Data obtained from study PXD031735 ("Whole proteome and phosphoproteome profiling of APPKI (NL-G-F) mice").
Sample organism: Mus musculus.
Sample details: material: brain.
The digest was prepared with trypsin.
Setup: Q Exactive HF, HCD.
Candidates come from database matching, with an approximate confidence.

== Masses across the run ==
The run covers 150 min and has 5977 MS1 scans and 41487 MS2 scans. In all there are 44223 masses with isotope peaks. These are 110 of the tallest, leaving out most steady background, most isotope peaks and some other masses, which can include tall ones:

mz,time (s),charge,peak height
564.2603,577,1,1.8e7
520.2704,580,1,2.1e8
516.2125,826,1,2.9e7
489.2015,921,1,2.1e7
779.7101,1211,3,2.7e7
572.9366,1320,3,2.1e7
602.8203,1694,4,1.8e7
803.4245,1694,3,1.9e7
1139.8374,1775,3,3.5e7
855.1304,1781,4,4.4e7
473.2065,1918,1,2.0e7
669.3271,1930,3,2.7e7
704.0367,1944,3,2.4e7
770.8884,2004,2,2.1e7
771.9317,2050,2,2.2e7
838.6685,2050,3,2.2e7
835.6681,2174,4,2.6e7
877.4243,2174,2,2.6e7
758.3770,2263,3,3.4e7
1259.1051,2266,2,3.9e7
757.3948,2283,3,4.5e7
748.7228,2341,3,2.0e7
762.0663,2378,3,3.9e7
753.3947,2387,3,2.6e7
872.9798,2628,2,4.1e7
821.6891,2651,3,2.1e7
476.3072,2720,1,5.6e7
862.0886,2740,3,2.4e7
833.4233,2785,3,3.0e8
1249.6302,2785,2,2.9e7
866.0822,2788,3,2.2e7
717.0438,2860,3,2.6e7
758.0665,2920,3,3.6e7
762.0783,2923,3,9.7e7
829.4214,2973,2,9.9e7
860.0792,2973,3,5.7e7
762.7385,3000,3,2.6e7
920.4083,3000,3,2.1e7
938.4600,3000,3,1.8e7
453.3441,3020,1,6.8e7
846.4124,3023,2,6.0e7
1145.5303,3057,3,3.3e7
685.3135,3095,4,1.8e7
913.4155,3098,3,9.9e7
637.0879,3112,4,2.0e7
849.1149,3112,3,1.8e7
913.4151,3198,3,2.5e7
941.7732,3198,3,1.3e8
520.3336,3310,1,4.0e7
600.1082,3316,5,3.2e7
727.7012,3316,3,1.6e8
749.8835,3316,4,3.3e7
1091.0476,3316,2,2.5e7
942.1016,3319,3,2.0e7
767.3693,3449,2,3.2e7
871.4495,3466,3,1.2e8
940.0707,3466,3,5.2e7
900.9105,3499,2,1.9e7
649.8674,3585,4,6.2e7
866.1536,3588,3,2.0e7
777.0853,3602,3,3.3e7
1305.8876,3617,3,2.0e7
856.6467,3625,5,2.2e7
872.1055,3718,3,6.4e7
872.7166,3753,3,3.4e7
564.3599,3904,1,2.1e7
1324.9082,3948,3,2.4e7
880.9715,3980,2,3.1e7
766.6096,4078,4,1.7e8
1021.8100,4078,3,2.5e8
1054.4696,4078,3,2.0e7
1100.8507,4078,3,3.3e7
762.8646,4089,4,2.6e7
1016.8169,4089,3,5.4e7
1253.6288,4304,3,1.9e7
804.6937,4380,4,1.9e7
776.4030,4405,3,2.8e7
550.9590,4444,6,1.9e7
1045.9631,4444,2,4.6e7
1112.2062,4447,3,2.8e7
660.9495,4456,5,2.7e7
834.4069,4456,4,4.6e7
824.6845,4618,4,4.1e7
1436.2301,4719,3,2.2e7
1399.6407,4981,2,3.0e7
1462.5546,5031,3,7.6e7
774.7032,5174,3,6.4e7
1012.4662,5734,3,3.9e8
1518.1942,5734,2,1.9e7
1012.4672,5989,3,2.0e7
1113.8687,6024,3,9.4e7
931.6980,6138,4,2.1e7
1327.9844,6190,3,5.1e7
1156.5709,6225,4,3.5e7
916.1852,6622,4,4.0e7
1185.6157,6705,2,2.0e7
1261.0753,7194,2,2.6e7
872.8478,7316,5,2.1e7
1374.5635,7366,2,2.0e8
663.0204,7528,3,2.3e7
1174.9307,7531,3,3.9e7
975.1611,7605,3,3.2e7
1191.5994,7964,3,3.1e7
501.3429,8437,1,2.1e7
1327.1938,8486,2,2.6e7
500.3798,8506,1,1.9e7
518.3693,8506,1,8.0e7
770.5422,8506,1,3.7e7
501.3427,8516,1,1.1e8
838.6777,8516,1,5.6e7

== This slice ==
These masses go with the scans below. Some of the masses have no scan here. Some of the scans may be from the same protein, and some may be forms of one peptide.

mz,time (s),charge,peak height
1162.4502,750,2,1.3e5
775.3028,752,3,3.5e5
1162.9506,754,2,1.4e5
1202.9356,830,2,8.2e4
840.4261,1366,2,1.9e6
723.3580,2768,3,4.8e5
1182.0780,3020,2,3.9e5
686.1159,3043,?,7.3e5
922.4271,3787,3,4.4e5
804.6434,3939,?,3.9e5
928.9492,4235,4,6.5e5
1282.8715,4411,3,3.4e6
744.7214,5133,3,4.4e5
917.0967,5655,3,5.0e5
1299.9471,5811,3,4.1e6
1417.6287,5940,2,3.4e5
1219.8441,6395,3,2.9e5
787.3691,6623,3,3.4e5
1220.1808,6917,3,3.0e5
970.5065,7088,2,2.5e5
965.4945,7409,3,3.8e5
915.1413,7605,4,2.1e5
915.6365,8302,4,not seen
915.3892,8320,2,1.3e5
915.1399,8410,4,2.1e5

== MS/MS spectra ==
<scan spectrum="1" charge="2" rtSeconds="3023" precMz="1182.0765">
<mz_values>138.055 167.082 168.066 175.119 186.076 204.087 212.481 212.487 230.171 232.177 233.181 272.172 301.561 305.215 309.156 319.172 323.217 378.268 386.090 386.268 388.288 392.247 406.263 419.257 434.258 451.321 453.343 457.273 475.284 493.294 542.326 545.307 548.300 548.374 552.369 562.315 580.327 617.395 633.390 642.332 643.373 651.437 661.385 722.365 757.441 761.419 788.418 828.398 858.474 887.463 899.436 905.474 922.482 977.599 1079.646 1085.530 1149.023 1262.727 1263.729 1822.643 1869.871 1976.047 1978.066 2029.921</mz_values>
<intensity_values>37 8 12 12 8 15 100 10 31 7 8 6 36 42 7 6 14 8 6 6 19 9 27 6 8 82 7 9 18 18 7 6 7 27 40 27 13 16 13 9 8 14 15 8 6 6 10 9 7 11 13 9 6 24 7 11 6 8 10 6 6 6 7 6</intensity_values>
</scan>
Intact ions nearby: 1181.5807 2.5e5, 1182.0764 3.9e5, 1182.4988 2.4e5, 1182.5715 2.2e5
Matched peaks: tag ion (305.215), a1 (378.268), b1 (406.263), y1 (451.321), b2-H2O (475.284), b2 (493.294), y2 (552.369), b3-H2O (562.315), b3 (580.327), y3 (651.437), b4-H2O (661.385), y6 (977.599), y9 (1262.727), y9 M+1 (1263.729), y14 (1869.871)
Interpretation: [TMTpro]-TSSVS[Phospho]SS[Phospho]PSTPTQVTK[TMTpro] with an M+1 precursor [very weak, 25%] / [TMTpro]-TSSVSS[Phospho]S[Phospho]PSTPTQVTK[TMTpro] with an M+1 precursor [very weak, 15%] / [TMTpro]-TSSVS[Phospho]SSPST[Phospho]PTQVTK[TMTpro] with an M+1 precursor [very weak, 10%] / [TMTpro]-TSSVS[Phospho]S[Phospho]SPSTPTQVTK[TMTpro] with an M+1 precursor [very weak, 10%]
Too few site-determining ions to place the modification firmly.
Source protein: 5'-AMP-activated protein kinase subunit gamma-2 (Prkag2, Q91WG5), if the peptide is right

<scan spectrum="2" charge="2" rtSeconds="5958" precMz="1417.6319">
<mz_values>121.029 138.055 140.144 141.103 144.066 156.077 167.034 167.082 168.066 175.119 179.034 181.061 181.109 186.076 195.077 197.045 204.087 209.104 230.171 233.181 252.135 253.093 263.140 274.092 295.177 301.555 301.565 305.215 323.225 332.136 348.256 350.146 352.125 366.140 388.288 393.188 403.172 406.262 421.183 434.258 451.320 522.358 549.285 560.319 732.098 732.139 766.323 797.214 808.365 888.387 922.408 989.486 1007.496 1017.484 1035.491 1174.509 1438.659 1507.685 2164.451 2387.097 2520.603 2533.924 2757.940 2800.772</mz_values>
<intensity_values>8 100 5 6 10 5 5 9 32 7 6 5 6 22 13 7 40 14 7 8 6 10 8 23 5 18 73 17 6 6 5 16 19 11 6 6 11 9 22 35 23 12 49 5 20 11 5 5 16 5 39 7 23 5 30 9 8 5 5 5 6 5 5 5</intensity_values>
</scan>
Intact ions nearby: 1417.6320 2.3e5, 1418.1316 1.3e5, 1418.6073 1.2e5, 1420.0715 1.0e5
Matched peaks: none made
Interpretation: no confident match

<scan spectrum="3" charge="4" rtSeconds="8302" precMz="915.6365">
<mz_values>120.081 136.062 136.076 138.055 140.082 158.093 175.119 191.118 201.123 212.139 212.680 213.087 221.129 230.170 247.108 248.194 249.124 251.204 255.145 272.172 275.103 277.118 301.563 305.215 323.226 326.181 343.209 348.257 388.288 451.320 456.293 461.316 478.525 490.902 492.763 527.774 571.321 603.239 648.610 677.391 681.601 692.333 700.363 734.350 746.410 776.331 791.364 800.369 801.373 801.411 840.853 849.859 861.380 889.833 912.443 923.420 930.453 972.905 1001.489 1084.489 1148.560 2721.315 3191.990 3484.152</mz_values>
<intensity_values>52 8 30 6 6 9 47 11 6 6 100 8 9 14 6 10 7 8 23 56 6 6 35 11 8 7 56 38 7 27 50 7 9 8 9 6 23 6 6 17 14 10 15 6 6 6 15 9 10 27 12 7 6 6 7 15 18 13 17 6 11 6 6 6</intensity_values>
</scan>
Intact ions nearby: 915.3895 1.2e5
Matched peaks: immonium F (120.081), immonium Y (136.076), y1-NH3 (158.093), y1 (175.119), int. TF-CO (221.129), int. TF (249.124), y2-NH3 (255.145), y2 (272.172), int. EF (277.118), tag ion (305.215), y3-NH3 (326.181), y3 (343.209), y4 (456.293), b1 (461.316), b6-H3PO4(2+) (492.763), y5 (571.321), b3 (677.391), y6 (700.363), b4-H3PO4 (746.410), y14-NH3(2+) (791.364), y7 (801.411), b12-NH3(2+) (889.833), y8-H2O (912.443), y16-NH3(2+) (923.420), y8 (930.453), y9 (1001.489), y10 (1148.560)
Interpretation: [TMTpro]-RTDS[Phospho]THS[Phospho]SNESEYTFSSEFAETEDIAPR with an M+2 precursor [very weak, 10%] / [TMTpro]-RTDS[Phospho]THSS[Phospho]NESEYTFSSEFAETEDIAPR with an M+2 precursor [very weak, 10%] / [TMTpro]-RTDS[Phospho]THSSNES[Phospho]EYTFSSEFAETEDIAPR with an M+2 precursor [very weak, 10%] / [TMTpro]-RTDS[Phospho]THSSNESEY[Phospho]TFSSEFAETEDIAPR with an M+2 precursor [very weak, 10%]
Too few site-determining ions to place the modification firmly.
Source protein: Unconventional myosin-Va (Myo5a, Q99104), if the peptide is right

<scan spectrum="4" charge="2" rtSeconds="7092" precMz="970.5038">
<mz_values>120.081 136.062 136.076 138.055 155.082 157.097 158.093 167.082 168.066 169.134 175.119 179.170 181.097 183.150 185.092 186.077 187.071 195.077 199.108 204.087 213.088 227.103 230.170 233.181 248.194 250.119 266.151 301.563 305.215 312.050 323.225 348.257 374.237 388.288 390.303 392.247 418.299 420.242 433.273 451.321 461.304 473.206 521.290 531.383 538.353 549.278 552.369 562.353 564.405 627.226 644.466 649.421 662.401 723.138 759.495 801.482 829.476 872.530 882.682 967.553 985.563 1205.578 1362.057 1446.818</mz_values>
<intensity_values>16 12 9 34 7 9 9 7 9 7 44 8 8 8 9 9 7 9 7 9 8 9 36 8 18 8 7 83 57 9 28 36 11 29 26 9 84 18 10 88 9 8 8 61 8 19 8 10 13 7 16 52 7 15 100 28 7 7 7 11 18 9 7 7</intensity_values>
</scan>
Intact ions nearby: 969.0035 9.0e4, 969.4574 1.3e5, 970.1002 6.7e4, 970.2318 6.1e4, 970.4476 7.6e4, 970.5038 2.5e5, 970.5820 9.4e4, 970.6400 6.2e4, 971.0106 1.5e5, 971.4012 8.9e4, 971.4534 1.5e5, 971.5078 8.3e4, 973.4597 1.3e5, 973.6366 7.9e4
Matched peaks: tag ion (305.215), a1 (390.303), b1 (418.299), y1 (451.321), b2 (531.383), y2 (552.369), b3 (644.466), y3 (649.421), b4 (759.495)
Interpretation: [TMTpro]-LLLDPS[Phospho]ST[Phospho]PTK[TMTpro] [weak, 50%] / [TMTpro]-LLLDPSS[Phospho]T[Phospho]PTK[TMTpro] [very weak, 30%] / [TMTpro]-LLLDPS[Phospho]S[Phospho]TPTK[TMTpro] [very weak, 15%]
Too few site-determining ions to place the modification firmly.
Source protein: Ragulator complex protein LAMTOR1 (Lamtor1, Q9CQ22)

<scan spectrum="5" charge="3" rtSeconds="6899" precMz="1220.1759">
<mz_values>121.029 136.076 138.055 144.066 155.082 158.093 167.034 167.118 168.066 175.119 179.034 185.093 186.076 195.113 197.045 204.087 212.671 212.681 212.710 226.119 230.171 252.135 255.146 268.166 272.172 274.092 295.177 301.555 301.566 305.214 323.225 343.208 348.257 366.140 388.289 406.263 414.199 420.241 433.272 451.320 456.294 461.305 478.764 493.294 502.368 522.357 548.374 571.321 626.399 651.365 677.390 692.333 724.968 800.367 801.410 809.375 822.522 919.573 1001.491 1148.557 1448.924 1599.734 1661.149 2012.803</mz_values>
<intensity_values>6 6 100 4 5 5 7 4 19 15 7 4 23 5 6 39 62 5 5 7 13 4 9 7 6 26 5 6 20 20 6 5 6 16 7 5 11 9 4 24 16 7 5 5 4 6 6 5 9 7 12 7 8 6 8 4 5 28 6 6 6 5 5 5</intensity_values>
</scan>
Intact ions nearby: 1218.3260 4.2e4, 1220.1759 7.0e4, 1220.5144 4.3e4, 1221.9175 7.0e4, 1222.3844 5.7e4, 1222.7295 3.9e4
Matched peaks: immonium Y (136.076), y1-NH3 (158.093), y1 (175.119), y2-NH3 (255.146), y2 (272.172), tag ion (305.214), y3 (343.208), y4 (456.294), y5 (571.321), b3 (677.390), y7 (801.410), b12-H3PO4(2+) (809.375), y9 (1001.491), y10 (1148.557)
Interpretation: [TMTpro]-RTDSTHSSNES[Phospho]EYTFS[Phospho]SEFAETEDIAPR with an M+1 precursor [very weak, 5%] / [TMTpro]-RTDSTHS[Phospho]SNESEY[Phospho]TFSSEFAETEDIAPR with an M+1 precursor [very weak, 5%] / [TMTpro]-RTDSTHSSNES[Phospho]EY[Phospho]TFSSEFAETEDIAPR with an M+1 precursor [very weak, 5%] / [TMTpro]-RTDSTHS[Phospho]SNESEYTFS[Phospho]SEFAETEDIAPR with an M+1 precursor [very weak, 5%]
Too few site-determining ions to place the modification firmly.
Source protein: Unconventional myosin-Va (Myo5a, Q99104), if the peptide is right

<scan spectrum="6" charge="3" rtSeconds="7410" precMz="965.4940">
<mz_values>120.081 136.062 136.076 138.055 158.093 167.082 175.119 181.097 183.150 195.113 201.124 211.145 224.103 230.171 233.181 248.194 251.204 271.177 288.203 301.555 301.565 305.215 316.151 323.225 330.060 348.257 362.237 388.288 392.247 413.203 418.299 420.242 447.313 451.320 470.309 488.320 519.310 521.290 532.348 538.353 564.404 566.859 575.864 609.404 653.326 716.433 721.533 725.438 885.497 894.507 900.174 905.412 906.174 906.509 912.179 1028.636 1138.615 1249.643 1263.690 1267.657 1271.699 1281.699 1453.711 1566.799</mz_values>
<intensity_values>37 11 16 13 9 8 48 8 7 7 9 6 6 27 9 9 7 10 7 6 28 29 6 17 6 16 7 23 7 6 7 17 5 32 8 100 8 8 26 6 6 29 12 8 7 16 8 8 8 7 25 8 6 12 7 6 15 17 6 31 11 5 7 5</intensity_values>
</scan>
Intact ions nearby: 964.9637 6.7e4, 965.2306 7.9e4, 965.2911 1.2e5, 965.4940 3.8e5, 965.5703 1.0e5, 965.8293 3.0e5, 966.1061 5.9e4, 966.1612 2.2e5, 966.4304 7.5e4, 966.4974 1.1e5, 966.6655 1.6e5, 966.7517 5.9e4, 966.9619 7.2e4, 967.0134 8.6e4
Matched peaks: immonium Y (136.076), y1-NH3 (158.093), y1 (175.119), y2-NH3 (271.177), y2 (288.203), tag ion (305.215), int. LDS (316.151), b2(2+) (447.313), y4-H2O (470.309), y4 (488.320), b4-H3PO4(2+) (532.348), y6 (716.433), y10 (1138.615), y11-H2O (1249.643), y11 (1267.657), y13 (1453.711), y14 (1566.799)
Interpretation: [TMTpro]-K[TMTpro]RTS[Phospho]S[Phospho]IADEGTYTLDSILR [moderate, 65%] / [TMTpro]-K[TMTpro]RT[Phospho]SS[Phospho]IADEGTYTLDSILR [very weak, 15%] / [TMTpro]-K[TMTpro]RTS[Phospho]SIADEGT[Phospho]YTLDSILR [very weak, 5%]
Too few site-determining ions to place the modification firmly.
Source protein: Unconventional myosin-Va (Myo5a, Q99104)

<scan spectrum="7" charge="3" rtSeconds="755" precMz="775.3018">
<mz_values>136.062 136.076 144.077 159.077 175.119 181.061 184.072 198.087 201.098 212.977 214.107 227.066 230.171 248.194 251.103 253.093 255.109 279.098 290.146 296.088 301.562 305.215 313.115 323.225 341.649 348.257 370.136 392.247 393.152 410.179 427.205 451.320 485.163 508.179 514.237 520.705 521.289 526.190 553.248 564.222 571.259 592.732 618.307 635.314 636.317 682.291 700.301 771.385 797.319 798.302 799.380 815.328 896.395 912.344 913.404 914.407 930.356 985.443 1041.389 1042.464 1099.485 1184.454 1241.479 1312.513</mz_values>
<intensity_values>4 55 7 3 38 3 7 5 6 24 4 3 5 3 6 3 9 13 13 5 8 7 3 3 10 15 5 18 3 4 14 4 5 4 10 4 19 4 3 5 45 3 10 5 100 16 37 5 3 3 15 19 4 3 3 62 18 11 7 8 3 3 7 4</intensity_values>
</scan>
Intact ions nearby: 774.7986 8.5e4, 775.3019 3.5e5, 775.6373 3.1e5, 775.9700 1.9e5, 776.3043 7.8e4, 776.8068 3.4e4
Matched peaks: immonium Y (136.076), y1 (175.119), y3(2+) (214.107), int. DY-CO (251.103), int. HD (253.093), int. DY (279.098), y2 (290.146), tag ion (305.215), y6-H2O(2+) (341.649), b1 (392.247), y3-NH3 (410.179), y3 (427.205), y4 (514.237), y9-H2O(2+) (520.705), b2 (521.289), y5-H2O (553.248), y10-H3PO4(2+) (564.222), y5 (571.259), y11-H3PO4(2+) (592.732), b3-H2O (618.307), b3 (636.317), y6-H2O (682.291), y6 (700.301), a4 (771.385), y7-H2O (797.319), y7-NH3 (798.302), b4 (799.380), y7 (815.328), b5-H2O (896.395), y8-H2O (912.344), b5 (914.407), y8 (930.356), b6 (985.443), y9-NH3 (1041.389), b7 (1042.464), b8 (1099.485), y11-H3PO4 (1184.454), y12-H3PO4 (1241.479), y13-H3PO4 (1312.513)
Interpretation: [TMTpro]-SEDYDAGGS[Phospho]QDDEGSHDR [very strong, 99%]
Source protein: BTB/POZ domain-containing protein 8 (Btbd8, D3YUB6)

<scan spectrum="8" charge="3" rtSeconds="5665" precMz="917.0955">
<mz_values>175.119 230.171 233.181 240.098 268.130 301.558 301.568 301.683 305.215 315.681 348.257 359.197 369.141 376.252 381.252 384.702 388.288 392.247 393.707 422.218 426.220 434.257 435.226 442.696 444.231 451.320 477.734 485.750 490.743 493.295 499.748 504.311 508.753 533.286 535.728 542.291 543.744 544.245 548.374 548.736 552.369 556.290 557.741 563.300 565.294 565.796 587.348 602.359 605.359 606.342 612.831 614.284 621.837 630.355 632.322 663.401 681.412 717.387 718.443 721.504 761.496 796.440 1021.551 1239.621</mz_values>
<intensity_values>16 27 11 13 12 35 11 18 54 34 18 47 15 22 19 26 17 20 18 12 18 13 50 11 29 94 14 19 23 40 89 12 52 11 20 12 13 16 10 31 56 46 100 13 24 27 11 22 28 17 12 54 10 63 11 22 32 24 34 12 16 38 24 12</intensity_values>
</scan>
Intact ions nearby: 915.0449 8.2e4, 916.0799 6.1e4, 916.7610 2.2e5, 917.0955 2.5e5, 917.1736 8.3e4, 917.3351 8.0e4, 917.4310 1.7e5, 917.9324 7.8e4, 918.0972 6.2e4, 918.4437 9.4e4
Matched peaks: tag ion (305.215), b3(2+) (315.681), b4(2+) (359.197), b1 (392.247), b5-H3PO4(2+) (393.707), b5(2+) (442.696), b6-H3PO4(2+) (444.231), y1 (451.320), b2 (493.295), b7-H3PO4(2+) (508.753), b7-H2O(2+) (548.736), y2 (552.369), b7(2+) (557.741), b8-H3PO4(2+) (565.294), b8-H3PO4(2+) M+1 (565.796), a3 (602.359), b8(2+) (614.284), b9-H3PO4(2+) (621.837), b3 (630.355), y3-H2O (663.401), y3 (681.412), b4 (717.387), y4 (796.440), y7-H3PO4 (1021.551), y9-H3PO4 (1239.621)
Interpretation: [TMTpro]-STHSS[Phospho]TELLASMGS[Phospho]VDETK[TMTpro] with an M+1 precursor [strong, 85%] / [TMTpro]-STHSS[Phospho]TELLAS[Phospho]MGSVDETK[TMTpro] with an M+1 precursor [very weak, 10%]
Too few site-determining ions to place the modification firmly.
Source protein: BTB/POZ domain-containing protein 8 (Btbd8, D3YUB6)

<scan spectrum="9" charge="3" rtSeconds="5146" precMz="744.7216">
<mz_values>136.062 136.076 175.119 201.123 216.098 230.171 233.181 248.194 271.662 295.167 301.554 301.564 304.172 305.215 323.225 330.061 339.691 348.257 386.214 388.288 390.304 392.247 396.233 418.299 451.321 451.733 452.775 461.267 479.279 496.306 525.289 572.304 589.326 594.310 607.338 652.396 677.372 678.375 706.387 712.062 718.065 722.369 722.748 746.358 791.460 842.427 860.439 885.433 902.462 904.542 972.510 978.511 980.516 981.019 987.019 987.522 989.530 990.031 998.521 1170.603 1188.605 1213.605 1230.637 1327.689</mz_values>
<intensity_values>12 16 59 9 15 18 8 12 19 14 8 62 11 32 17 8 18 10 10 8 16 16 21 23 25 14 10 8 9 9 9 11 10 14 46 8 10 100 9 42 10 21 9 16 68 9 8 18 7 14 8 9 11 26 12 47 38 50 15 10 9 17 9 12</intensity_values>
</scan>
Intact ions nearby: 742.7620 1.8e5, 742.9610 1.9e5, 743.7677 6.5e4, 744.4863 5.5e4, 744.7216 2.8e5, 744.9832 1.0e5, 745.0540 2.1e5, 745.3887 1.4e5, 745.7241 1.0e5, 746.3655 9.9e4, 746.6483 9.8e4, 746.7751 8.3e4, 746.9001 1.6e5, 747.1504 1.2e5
Matched peaks: immonium Y (136.076), y1 (175.119), y4(2+) (271.662), tag ion (305.215), b1 (392.247), y7-H3PO4(2+) (451.733), b2-H2O (461.267), b2 (479.279), y4-NH3 (525.289), y9-H3PO4(2+) (572.304), b3-H2O (589.326), b3 (607.338), b4 (678.375), precursor-H3PO4(3+) (712.062), b5 (791.460), y7-H3PO4 (902.462), b6 (904.542), y10-H3PO4 (1230.637)
Interpretation: [TMTpro]-SSQALLSQLYQS[Phospho]PNRR [very strong, 99%]
Source protein: ELAV-like protein 4 (Elavl4, Q61701)

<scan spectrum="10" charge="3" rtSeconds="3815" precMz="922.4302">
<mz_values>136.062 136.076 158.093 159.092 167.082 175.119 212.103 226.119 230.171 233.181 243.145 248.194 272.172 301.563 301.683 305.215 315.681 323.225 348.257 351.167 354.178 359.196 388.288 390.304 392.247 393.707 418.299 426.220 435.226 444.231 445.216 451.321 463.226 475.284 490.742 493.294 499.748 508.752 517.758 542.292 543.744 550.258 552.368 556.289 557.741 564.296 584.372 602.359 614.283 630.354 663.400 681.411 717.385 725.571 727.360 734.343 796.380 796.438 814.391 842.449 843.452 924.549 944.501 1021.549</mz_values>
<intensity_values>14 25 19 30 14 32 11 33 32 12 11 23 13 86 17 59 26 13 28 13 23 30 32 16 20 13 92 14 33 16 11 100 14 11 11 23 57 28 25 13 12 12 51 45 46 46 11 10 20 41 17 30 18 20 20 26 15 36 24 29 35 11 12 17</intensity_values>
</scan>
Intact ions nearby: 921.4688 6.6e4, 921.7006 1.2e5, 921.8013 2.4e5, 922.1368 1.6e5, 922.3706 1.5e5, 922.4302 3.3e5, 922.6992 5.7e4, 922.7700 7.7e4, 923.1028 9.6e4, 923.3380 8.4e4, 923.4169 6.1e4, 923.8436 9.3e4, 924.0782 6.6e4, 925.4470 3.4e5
Matched peaks: tag ion (305.215), b3(2+) (315.681), b4(2+) (359.196), b1 (392.247), b5-H3PO4(2+) (393.707), b6-H3PO4(2+) (444.231), y1 (451.321), b2-H2O (475.284), b2 (493.294), b7-H3PO4(2+) (508.752), y2 (552.368), b7(2+) (557.741), a3 (602.359), b8(2+) (614.283), b3 (630.354), y3-H2O (663.400), y3 (681.411), b4 (717.385), y4 (796.438), y7-H3PO4 (1021.549)
Interpretation: [TMTpro]-STHSS[Phospho]TELLASM[Oxidation]GS[Phospho]VDETK[TMTpro] with an M+1 precursor [moderate, 70%] / [TMTpro]-STHSS[Phospho]TELLAS[Phospho]M[Oxidation]GSVDETK[TMTpro] with an M+1 precursor [very weak, 15%] / [TMTpro]-STHSST[Phospho]ELLASM[Oxidation]GS[Phospho]VDETK[TMTpro] with an M+1 precursor [very weak, 10%]
Too few site-determining ions to place the modification firmly.
Source protein: BTB/POZ domain-containing protein 8 (Btbd8, D3YUB6)

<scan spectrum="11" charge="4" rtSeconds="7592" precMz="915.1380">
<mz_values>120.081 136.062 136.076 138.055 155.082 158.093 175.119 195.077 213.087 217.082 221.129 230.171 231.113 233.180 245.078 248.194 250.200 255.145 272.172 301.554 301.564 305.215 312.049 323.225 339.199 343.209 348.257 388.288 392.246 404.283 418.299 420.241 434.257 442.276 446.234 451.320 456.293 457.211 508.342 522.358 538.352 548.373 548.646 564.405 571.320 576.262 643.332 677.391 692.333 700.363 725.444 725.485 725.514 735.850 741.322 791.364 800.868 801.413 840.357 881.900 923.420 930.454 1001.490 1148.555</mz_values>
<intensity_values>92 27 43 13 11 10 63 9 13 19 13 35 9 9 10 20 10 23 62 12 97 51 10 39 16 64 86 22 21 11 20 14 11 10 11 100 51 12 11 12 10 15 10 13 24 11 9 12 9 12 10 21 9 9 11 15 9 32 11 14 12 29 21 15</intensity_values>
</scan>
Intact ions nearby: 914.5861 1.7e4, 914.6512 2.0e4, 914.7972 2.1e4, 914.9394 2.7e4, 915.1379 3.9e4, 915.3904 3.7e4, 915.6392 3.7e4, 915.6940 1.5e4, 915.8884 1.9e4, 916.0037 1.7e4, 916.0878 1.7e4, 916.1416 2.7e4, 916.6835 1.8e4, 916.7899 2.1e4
Matched peaks: immonium F (120.081), immonium Y (136.076), y1-NH3 (158.093), y1 (175.119), int. TD (217.082), int. ED (245.078), y2-NH3 (255.145), y2 (272.172), tag ion (305.215), b3(2+) (339.199), y3 (343.209), y4 (456.293), y5 (571.320), b7-H3PO4(2+) (576.262), b3 (677.391), y6 (700.363), b10-H3PO4(2+) (741.322), y14-NH3(2+) (791.364), y7 (801.413), y16-NH3(2+) (923.420), y8 (930.454), y9 (1001.490), y10 (1148.555)
Interpretation: [TMTpro]-RTDS[Phospho]T[Phospho]HSSNESEYTFSSEFAETEDIAPR [very weak, 30%] / [TMTpro]-RTDS[Phospho]THS[Phospho]SNESEYTFSSEFAETEDIAPR [very weak, 30%] / [TMTpro]-RTDST[Phospho]HS[Phospho]SNESEYTFSSEFAETEDIAPR [very weak, 20%]
Too few site-determining ions to place the modification firmly.
Source protein: Unconventional myosin-Va (Myo5a, Q99104), if the peptide is right

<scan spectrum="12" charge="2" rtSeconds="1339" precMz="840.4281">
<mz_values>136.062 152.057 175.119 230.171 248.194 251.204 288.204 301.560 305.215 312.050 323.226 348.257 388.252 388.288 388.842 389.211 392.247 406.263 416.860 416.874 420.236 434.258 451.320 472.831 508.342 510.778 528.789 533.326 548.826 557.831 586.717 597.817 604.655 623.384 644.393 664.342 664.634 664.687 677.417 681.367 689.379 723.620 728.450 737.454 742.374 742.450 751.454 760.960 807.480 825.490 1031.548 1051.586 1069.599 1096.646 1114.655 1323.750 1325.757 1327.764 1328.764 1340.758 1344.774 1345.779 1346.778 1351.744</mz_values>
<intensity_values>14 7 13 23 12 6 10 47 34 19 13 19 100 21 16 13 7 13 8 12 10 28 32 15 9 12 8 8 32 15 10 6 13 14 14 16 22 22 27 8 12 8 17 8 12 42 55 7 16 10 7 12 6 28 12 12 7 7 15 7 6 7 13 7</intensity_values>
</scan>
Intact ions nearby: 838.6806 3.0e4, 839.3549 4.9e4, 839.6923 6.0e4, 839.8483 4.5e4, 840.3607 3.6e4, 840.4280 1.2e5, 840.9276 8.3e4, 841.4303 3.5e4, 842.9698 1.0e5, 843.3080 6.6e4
Matched peaks: tag ion (305.215), a1 (406.263), b1 (434.258), y1 (451.320), y2 (508.342), b2 (533.326), b4-H3PO4 (689.379)
Interpretation: [TMTpro]-EVSS[Phospho]PGGSSGK[TMTpro] [weak, 45%] / [TMTpro]-EVS[Phospho]SPGGSSGK[TMTpro] [very weak, 30%] / [TMTpro]-EVSSPGGS[Phospho]SGK[TMTpro] [very weak, 5%] / [TMTpro]-EVSSPGGSS[Phospho]GK[TMTpro] [very weak, 5%]
Too few site-determining ions to place the modification firmly.
Source protein: 5'-AMP-activated protein kinase subunit gamma-2 (Prkag2, Q91WG5)

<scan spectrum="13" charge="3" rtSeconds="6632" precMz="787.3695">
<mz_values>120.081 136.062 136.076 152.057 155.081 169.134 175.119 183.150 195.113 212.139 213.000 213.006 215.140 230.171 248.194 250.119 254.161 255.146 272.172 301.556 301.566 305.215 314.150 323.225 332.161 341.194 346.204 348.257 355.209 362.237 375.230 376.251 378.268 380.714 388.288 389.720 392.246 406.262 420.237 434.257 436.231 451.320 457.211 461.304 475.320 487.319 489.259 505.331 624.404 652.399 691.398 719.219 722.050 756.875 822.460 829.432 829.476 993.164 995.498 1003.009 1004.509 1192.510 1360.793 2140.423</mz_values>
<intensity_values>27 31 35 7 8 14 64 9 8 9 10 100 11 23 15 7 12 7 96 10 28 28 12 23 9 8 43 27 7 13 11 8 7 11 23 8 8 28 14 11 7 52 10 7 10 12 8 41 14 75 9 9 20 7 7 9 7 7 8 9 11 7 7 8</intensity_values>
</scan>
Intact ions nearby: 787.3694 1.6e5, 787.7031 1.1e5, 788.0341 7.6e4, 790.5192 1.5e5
Matched peaks: immonium F (120.081), immonium Y (136.076), y1 (175.119), y2-H2O (254.161), y2-NH3 (255.146), y2 (272.172), tag ion (305.215), y3-H3PO4 (341.194), y6-H3PO4(2+) (346.204), a1 (378.268), y7-H3PO4(2+) (389.720), b1 (406.262), b2-H2O (487.319), b2 (505.331), a3 (624.404), b3 (652.399), y6-H3PO4 (691.398)
Interpretation: [TMTpro]-TVFPFS[Phospho]YQESPPRS[Phospho]PR with an M+1 precursor [weak, 40%] / [TMTpro]-TVFPFSYQES[Phospho]PPRS[Phospho]PR with an M+1 precursor [very weak, 25%] / [TMTpro]-TVFPFSY[Phospho]QESPPRS[Phospho]PR with an M+1 precursor [very weak, 15%]
Too few site-determining ions to place the modification firmly.
Source protein: 5'-AMP-activated protein kinase subunit gamma-2 (Prkag2, Q91WG5)

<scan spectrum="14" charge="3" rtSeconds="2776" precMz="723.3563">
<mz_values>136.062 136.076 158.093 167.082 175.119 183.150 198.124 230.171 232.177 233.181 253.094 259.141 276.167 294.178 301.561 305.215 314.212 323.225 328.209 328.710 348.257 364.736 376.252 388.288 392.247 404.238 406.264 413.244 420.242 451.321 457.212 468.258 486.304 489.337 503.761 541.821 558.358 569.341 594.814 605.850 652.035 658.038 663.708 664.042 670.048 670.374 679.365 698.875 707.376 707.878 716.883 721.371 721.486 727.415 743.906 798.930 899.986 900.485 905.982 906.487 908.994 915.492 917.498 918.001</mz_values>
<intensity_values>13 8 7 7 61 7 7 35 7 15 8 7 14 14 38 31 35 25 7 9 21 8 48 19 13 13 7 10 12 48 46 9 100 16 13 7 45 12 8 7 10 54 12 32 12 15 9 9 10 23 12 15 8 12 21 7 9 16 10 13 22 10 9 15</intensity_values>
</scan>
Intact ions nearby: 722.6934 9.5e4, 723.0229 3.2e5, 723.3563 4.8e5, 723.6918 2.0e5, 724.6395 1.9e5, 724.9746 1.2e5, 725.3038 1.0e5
Matched peaks: y1-NH3 (158.093), y1 (175.119), y2-NH3 (259.141), y2 (276.167), tag ion (305.215), a1 (348.257), b1 (376.252), y4 (486.304), b2 (489.337), b3-H3PO4 (558.358), y5-H3PO4 (569.341), y14-H3PO4(2+) (707.376), y14-H3PO4(2+) M+1 (707.878)
Interpretation: [TMTpro]-AIS[Phospho]PTSATSSGRT[Phospho]PLTR with an M+1 precursor [moderate, 75%]
Source protein: Unconventional myosin-Va (Myo5a, Q99104), if the peptide is right

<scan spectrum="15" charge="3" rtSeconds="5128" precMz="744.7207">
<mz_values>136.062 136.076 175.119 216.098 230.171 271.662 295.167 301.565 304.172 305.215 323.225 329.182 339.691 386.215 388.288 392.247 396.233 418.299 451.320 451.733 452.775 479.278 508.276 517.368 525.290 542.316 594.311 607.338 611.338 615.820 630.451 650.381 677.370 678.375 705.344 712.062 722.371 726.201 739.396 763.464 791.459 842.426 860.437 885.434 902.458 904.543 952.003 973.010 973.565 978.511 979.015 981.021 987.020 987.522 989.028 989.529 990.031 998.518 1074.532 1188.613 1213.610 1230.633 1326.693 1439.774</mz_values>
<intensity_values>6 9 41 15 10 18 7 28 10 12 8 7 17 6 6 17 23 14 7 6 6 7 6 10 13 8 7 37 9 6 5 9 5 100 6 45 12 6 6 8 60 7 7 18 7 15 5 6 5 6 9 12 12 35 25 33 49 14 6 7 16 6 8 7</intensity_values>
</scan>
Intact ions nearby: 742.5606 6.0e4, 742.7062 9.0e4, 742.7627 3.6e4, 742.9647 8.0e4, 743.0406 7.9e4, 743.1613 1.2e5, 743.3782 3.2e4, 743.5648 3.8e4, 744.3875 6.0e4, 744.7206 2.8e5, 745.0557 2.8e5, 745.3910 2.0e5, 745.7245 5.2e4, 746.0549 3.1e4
Same precursor as scan 9 and at about the same time. Shared peaks include that scan's b1, b2, b3, b4, b5, b6, y1 and y4(2+).
Matched peaks: immonium Y (136.076), y1 (175.119), int. SQ (216.098), y4(2+) (271.662), tag ion (305.215), int. LSQ (329.182), b1 (392.247), y7-H3PO4(2+) (451.733), b2 (479.278), y8-H3PO4(2+) (508.276), y4-NH3 (525.290), y4 (542.316), b3 (607.338), y5-H3PO4 (611.338), y10-H3PO4(2+) (615.820), a4 (650.381), b4 (678.375), precursor-H3PO4(3+) (712.062), y6-H3PO4 (739.396), a5 (763.464), b5 (791.459), y7-H3PO4 (902.458), b6 (904.543), b7-H2O (973.565), y10-H3PO4 (1230.633)
Interpretation: [TMTpro]-SSQALLSQLYQS[Phospho]PNRR [very strong, 99%]
Source protein: ELAV-like protein 4 (Elavl4, Q61701)

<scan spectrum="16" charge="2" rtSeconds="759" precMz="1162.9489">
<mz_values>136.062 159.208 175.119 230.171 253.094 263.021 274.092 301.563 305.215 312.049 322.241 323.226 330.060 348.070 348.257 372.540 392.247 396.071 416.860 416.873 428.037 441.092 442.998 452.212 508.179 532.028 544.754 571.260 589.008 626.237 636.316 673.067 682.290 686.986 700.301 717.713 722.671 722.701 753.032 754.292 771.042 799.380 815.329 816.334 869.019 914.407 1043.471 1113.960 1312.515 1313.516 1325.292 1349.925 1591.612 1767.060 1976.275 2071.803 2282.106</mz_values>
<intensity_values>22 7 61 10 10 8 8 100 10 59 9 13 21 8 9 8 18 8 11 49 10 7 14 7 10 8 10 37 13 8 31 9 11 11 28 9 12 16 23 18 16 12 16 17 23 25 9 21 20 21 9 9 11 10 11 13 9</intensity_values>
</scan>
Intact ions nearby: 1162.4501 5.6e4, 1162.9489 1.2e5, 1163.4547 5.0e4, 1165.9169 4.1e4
Matched peaks: y1 (175.119), tag ion (305.215), b1 (392.247), y5 (571.260), b3 (636.316), y6-H2O (682.290), y6 (700.301), b4 (799.380), y7 (815.329), y7 M+1 (816.334), b5 (914.407), y13-H3PO4 (1312.515), y13-H3PO4 M+1 (1313.516)
Interpretation: [TMTpro]-SEDYDAGGS[Phospho]QDDEGSHDR with an M+1 precursor [strong, 85%]
Source protein: BTB/POZ domain-containing protein 8 (Btbd8, D3YUB6)

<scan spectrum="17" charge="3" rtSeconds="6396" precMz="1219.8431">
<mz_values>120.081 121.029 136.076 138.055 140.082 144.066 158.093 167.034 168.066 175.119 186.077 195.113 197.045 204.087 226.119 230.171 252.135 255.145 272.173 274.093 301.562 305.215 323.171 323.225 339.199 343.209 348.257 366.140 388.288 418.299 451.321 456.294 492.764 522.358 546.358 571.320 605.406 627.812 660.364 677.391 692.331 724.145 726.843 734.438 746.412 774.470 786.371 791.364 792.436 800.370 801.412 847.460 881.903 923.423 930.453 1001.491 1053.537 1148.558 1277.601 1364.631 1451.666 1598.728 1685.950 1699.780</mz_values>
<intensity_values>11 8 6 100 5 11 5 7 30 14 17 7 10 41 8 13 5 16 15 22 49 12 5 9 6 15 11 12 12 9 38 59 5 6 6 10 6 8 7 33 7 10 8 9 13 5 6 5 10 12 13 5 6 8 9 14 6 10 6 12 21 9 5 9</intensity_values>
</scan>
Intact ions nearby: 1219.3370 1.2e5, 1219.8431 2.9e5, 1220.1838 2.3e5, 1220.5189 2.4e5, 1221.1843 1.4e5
Matched peaks: immonium F (120.081), immonium Y (136.076), y1-NH3 (158.093), y1 (175.119), y2-NH3 (255.145), y2 (272.173), tag ion (305.215), b3(2+) (339.199), y3 (343.209), y4 (456.294), b6-H3PO4(2+) (492.764), y5 (571.320), b3-NH3 (660.364), b3 (677.391), b4-H3PO4 (746.412), y14-NH3(2+) (791.364), y7 (801.412), b5-H3PO4 (847.460), y8 (930.453), y9 (1001.491), y10 (1148.558), y11 (1277.601), y12 (1364.631), y13 (1451.666), y14 (1598.728), y15 (1699.780)
Interpretation: [TMTpro]-RTDS[Phospho]THS[Phospho]SNESEYTFSSEFAETEDIAPR [very weak, 25%] / [TMTpro]-RTDS[Phospho]THSS[Phospho]NESEYTFSSEFAETEDIAPR [very weak, 20%] / [TMTpro]-RTDS[Phospho]THSSNES[Phospho]EYTFSSEFAETEDIAPR [very weak, 20%] / [TMTpro]-RTDS[Phospho]THSSNESEY[Phospho]TFSSEFAETEDIAPR [very weak, 10%]
Too few site-determining ions to place the modification firmly.
Source protein: Unconventional myosin-Va (Myo5a, Q99104), if the peptide is right

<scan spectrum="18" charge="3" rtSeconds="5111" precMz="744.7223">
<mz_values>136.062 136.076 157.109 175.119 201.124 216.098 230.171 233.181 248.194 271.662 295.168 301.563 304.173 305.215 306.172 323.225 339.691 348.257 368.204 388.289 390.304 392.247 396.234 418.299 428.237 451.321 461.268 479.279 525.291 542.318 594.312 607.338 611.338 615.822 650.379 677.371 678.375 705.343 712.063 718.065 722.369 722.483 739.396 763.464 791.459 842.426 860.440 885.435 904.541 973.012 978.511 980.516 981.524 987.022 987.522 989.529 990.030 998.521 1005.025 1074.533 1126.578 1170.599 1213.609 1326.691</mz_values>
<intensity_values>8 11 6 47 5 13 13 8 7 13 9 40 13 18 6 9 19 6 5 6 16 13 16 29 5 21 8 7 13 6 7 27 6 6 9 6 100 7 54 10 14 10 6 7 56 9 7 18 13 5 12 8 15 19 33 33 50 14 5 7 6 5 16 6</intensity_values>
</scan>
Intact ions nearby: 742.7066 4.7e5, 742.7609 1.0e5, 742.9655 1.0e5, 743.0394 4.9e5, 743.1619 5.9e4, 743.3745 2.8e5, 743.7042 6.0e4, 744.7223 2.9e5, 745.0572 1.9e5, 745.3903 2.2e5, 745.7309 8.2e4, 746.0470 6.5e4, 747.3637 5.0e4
Same precursor as scan 9. Recurring here: that scan's b1, b2, b3, b4, b5, b6, y1 and y4(2+).
Matched peaks: immonium Y (136.076), y1-H2O (157.109), y1 (175.119), int. LS (201.124), int. SQ (216.098), y4(2+) (271.662), tag ion (305.215), y5-H3PO4(2+) (306.172), int. PNR (368.204), b1 (392.247), y3-NH3 (428.237), b2-H2O (461.268), b2 (479.279), y4-NH3 (525.291), y4 (542.318), b3 (607.338), y5-H3PO4 (611.338), y10-H3PO4(2+) (615.822), a4 (650.379), b4 (678.375), precursor-H3PO4(3+) (712.063), y6-H3PO4 (739.396), a5 (763.464), b5 (791.459), b6 (904.541)
Interpretation: [TMTpro]-SSQALLSQLYQS[Phospho]PNRR [very strong, 99%]
Source protein: ELAV-like protein 4 (Elavl4, Q61701)

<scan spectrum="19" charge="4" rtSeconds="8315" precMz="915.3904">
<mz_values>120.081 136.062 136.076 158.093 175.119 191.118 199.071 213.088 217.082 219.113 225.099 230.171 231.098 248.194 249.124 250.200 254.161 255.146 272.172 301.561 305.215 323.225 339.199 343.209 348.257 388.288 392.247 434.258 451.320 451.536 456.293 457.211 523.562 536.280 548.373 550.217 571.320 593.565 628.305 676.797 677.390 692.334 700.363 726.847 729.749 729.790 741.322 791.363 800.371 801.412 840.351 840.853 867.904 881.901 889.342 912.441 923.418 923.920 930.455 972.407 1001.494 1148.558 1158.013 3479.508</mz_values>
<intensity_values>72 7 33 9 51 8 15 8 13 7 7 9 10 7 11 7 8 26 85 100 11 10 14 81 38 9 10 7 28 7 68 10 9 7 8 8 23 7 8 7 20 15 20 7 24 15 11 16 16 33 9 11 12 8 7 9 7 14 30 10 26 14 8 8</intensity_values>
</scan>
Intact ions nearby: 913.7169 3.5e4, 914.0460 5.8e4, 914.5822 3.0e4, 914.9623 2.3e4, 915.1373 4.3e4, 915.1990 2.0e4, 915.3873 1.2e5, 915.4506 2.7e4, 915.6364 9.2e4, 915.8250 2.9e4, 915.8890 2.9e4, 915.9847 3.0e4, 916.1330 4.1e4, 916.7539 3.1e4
Matched peaks: immonium F (120.081), immonium Y (136.076), y1-NH3 (158.093), y1 (175.119), int. FA-CO (191.118), int. TD-H2O (199.071), int. ET-H2O (213.088), int. TD (217.082), int. FA (219.113), int. HS (225.099), int. ET (231.098), int. TF (249.124), y2-H2O (254.161), y2-NH3 (255.146), y2 (272.172), tag ion (305.215), b3(2+) (339.199), y3 (343.209), y4 (456.293), b7-H3PO4(2+) (536.280), y5 (571.320), b9-H3PO4(2+) (676.797), b3 (677.390), y6 (700.363), b10-H3PO4(2+) (741.322), y14-NH3(2+) (791.363), y7 (801.412), b12-H2O(2+) (889.342), y8-H2O (912.441), y16-NH3(2+) (923.418), y16-NH3(2+) M+1 (923.920), y8 (930.455), y9 (1001.494), y10 (1148.558)
Interpretation: [TMTpro]-RTDST[Phospho]HSS[Phospho]NESEYTFSSEFAETEDIAPR with an M+1 precursor [very weak, 30%] / [TMTpro]-RTDS[Phospho]THSS[Phospho]NESEYTFSSEFAETEDIAPR with an M+1 precursor [very weak, 30%] / [TMTpro]-RTDSTHS[Phospho]S[Phospho]NESEYTFSSEFAETEDIAPR with an M+1 precursor [very weak, 30%]
Too few site-determining ions to place the modification firmly.
Source protein: Unconventional myosin-Va (Myo5a, Q99104)

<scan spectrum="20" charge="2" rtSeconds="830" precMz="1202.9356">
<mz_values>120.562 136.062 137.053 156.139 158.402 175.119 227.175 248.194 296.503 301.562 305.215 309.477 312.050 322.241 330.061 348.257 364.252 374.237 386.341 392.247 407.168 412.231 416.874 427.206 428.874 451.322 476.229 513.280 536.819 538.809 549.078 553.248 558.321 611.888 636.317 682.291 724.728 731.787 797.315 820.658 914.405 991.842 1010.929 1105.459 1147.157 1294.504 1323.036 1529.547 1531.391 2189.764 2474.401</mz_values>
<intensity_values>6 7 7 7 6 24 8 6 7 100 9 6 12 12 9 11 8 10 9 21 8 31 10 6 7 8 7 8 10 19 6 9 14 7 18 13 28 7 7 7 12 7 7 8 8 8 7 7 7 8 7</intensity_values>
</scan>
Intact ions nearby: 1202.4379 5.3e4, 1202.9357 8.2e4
Matched peaks: y1 (175.119), tag ion (305.215), a1 (364.252), b1 (392.247), y3 (427.206), y5-H3PO4 (553.248), b3 (636.317), y6-H3PO4 (682.291), y7-H3PO4 (797.315), b5 (914.405)
Interpretation: [TMTpro]-SEDYDAGGS[Phospho]QDDEGS[Phospho]HDR with an M+1 precursor [strong, 85%]
Source protein: BTB/POZ domain-containing protein 8 (Btbd8, D3YUB6)

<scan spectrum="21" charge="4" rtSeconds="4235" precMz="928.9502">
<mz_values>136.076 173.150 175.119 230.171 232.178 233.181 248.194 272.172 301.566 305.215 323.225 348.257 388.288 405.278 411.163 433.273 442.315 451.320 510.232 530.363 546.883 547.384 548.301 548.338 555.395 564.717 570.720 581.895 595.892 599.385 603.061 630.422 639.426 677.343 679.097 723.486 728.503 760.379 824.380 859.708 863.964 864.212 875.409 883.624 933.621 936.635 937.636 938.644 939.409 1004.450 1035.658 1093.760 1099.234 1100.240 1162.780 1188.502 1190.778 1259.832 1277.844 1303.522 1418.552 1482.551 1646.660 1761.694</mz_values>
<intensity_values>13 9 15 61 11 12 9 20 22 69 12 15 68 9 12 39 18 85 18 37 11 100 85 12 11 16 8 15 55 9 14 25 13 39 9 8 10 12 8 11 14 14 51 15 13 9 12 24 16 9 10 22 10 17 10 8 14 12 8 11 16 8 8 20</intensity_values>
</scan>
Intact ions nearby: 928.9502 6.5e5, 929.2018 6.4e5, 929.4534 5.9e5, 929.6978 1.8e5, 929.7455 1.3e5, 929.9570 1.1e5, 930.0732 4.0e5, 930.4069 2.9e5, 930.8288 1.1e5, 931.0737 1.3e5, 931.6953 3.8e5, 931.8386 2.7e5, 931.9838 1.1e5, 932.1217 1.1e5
Matched peaks: tag ion (305.215), a1 (405.278), b1 (433.273), y2(2+) (442.315), y1 (451.320), y4(2+) (547.384), b2 (548.301), y5-H3PO4(2+) (581.895), y6-H3PO4(2+) (630.422), b3 (677.343), b4-CH4SO (760.379), b4 (824.380), b5-CH4SO (875.409), y2 (883.624), b5 (939.409), b6-CH4SO (1004.450), y4 (1093.760), y5-H3PO4 (1162.780), y6-H3PO4 (1259.832), b10-H3PO4 (1482.551)
Interpretation: [TMTpro]-QDEM[Oxidation]DES[Phospho]DDDLDDK[TMTpro]PS[Phospho]PIK[TMTpro]K[TMTpro] [very strong, 99%]
Source protein: Arf-GAP with SH3 domain, ANK repeat and PH domain-containing protein 1 (Asap1, Q9QWY8)

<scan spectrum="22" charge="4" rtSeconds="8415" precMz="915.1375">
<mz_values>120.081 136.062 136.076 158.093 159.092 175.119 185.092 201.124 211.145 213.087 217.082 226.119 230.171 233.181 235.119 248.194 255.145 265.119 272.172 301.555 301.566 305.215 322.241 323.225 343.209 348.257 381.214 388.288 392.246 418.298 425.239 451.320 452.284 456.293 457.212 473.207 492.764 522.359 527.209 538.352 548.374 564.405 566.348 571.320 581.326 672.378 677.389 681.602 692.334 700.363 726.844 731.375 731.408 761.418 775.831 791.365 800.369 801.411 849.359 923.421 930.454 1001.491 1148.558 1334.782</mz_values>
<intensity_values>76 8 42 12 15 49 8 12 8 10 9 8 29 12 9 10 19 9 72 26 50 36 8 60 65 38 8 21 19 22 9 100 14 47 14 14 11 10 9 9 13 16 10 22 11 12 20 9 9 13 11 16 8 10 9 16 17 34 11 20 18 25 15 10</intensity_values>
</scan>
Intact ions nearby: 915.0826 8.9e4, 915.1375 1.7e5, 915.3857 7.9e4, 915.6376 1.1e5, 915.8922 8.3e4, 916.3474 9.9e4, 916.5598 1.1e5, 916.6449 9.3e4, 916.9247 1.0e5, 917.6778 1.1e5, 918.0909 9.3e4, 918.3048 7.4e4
Matched peaks: immonium F (120.081), immonium Y (136.076), y1-NH3 (158.093), y1 (175.119), int. TD (217.082), y2-NH3 (255.145), int. YT (265.119), y2 (272.172), tag ion (305.215), y3 (343.209), y4 (456.293), b6-H3PO4(2+) (492.764), b10(3+) (527.209), y5 (571.320), b3 (677.389), y6 (700.363), y14-NH3(2+) (791.365), y7 (801.411), b12-H3PO4(2+) (849.359), y16-NH3(2+) (923.421), y8 (930.454), y9 (1001.491), y10 (1148.558)
Interpretation: [TMTpro]-RTDS[Phospho]THS[Phospho]SNESEYTFSSEFAETEDIAPR [very weak, 20%] / [TMTpro]-RTDS[Phospho]THSS[Phospho]NESEYTFSSEFAETEDIAPR [very weak, 20%] / [TMTpro]-RTDST[Phospho]HSS[Phospho]NESEYTFSSEFAETEDIAPR [very weak, 15%] / [TMTpro]-RTDS[Phospho]THSSNES[Phospho]EYTFSSEFAETEDIAPR [very weak, 15%]
Too few site-determining ions to place the modification firmly.
Source protein: Unconventional myosin-Va (Myo5a, Q99104), if the peptide is right

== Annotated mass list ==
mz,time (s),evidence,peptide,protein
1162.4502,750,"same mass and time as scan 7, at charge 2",[TMTpro]-SEDYDAGGS[Phospho]QDDEGSHDR,Btbd8
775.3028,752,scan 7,[TMTpro]-SEDYDAGGS[Phospho]QDDEGSHDR,Btbd8
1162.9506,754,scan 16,[TMTpro]-SEDYDAGGS[Phospho]QDDEGSHDR with an M+1 precursor,Btbd8
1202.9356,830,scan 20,[TMTpro]-SEDYDAGGS[Phospho]QDDEGS[Phospho]HDR with an M+1 precursor,Btbd8
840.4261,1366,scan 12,[TMTpro]-EVSS[Phospho]PGGSSGK[TMTpro] (site uncertain),Prkag2
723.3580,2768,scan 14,[TMTpro]-AIS[Phospho]PTSATSSGRT[Phospho]PLTR with an M+1 precursor (uncertain),"Myo5a, if the peptide is right"
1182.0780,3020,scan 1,[TMTpro]-TSSVS[Phospho]SS[Phospho]PSTPTQVTK[TMTpro] with an M+1 precursor (only a guess),"Prkag2, if the peptide is right"
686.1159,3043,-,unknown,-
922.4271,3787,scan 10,[TMTpro]-STHSS[Phospho]TELLASM[Oxidation]GS[Phospho]VDETK[TMTpro] with an M+1 precursor (site uncertain),Btbd8
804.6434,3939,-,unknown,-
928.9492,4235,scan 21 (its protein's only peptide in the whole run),[TMTpro]-QDEM[Oxidation]DES[Phospho]DDDLDDK[TMTpro]PS[Phospho]PIK[TMTpro]K[TMTpro],Asap1 (rests on one peptide)
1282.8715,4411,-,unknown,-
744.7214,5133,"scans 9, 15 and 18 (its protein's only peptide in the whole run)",[TMTpro]-SSQALLSQLYQS[Phospho]PNRR,Elavl4 (rests on one peptide)
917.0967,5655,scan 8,[TMTpro]-STHSS[Phospho]TELLASMGS[Phospho]VDETK[TMTpro] with an M+1 precursor (site uncertain),Btbd8
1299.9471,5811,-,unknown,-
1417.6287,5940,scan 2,unknown,-
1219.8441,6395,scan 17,[TMTpro]-RTDS[Phospho]THS[Phospho]SNESEYTFSSEFAETEDIAPR (only a guess),"Myo5a, if the peptide is right"
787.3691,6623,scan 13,[TMTpro]-TVFPFS[Phospho]YQESPPRS[Phospho]PR with an M+1 precursor (site uncertain),Prkag2
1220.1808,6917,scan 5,[TMTpro]-RTDSTHSSNES[Phospho]EYTFS[Phospho]SEFAETEDIAPR with an M+1 precursor (only a guess),"Myo5a, if the peptide is right"
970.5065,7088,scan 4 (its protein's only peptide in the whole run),[TMTpro]-LLLDPS[Phospho]ST[Phospho]PTK[TMTpro] (site uncertain),Lamtor1 (rests on one peptide)
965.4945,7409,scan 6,[TMTpro]-K[TMTpro]RTS[Phospho]S[Phospho]IADEGTYTLDSILR (site uncertain),Myo5a
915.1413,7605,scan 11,[TMTpro]-RTDS[Phospho]T[Phospho]HSSNESEYTFSSEFAETEDIAPR (only a guess),"Myo5a, if the peptide is right"
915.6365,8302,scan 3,[TMTpro]-RTDS[Phospho]THS[Phospho]SNESEYTFSSEFAETEDIAPR with an M+2 precursor (only a guess),"Myo5a, if the peptide is right"
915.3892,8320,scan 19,[TMTpro]-RTDST[Phospho]HSS[Phospho]NESEYTFSSEFAETEDIAPR with an M+1 precursor (site uncertain),Myo5a
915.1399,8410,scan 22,[TMTpro]-RTDS[Phospho]THS[Phospho]SNESEYTFSSEFAETEDIAPR (only a guess),"Myo5a, if the peptide is right"

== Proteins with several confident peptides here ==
- Scans 6 and 19: 2 peptides of Unconventional myosin-Va (Myo5a, Q99104). These scans cover residues 1112-1139 and 1646-1664 of its 1853 residues. Scans 3, 5, 11, 14, 17 and 22 may belong here too.
- Scans 7, 8, 10, 16 and 20: 2 peptides of BTB/POZ domain-containing protein 8 (Btbd8, D3YUB6). These scans cover residues 719-737 and 1226-1243 of its 1751 residues.
- Scans 12 and 13: 2 peptides of 5'-AMP-activated protein kinase subunit gamma-2 (Prkag2, Q91WG5). These scans cover residues 13-23 and 104-119 of its 566 residues. Scan 1 may belong here too.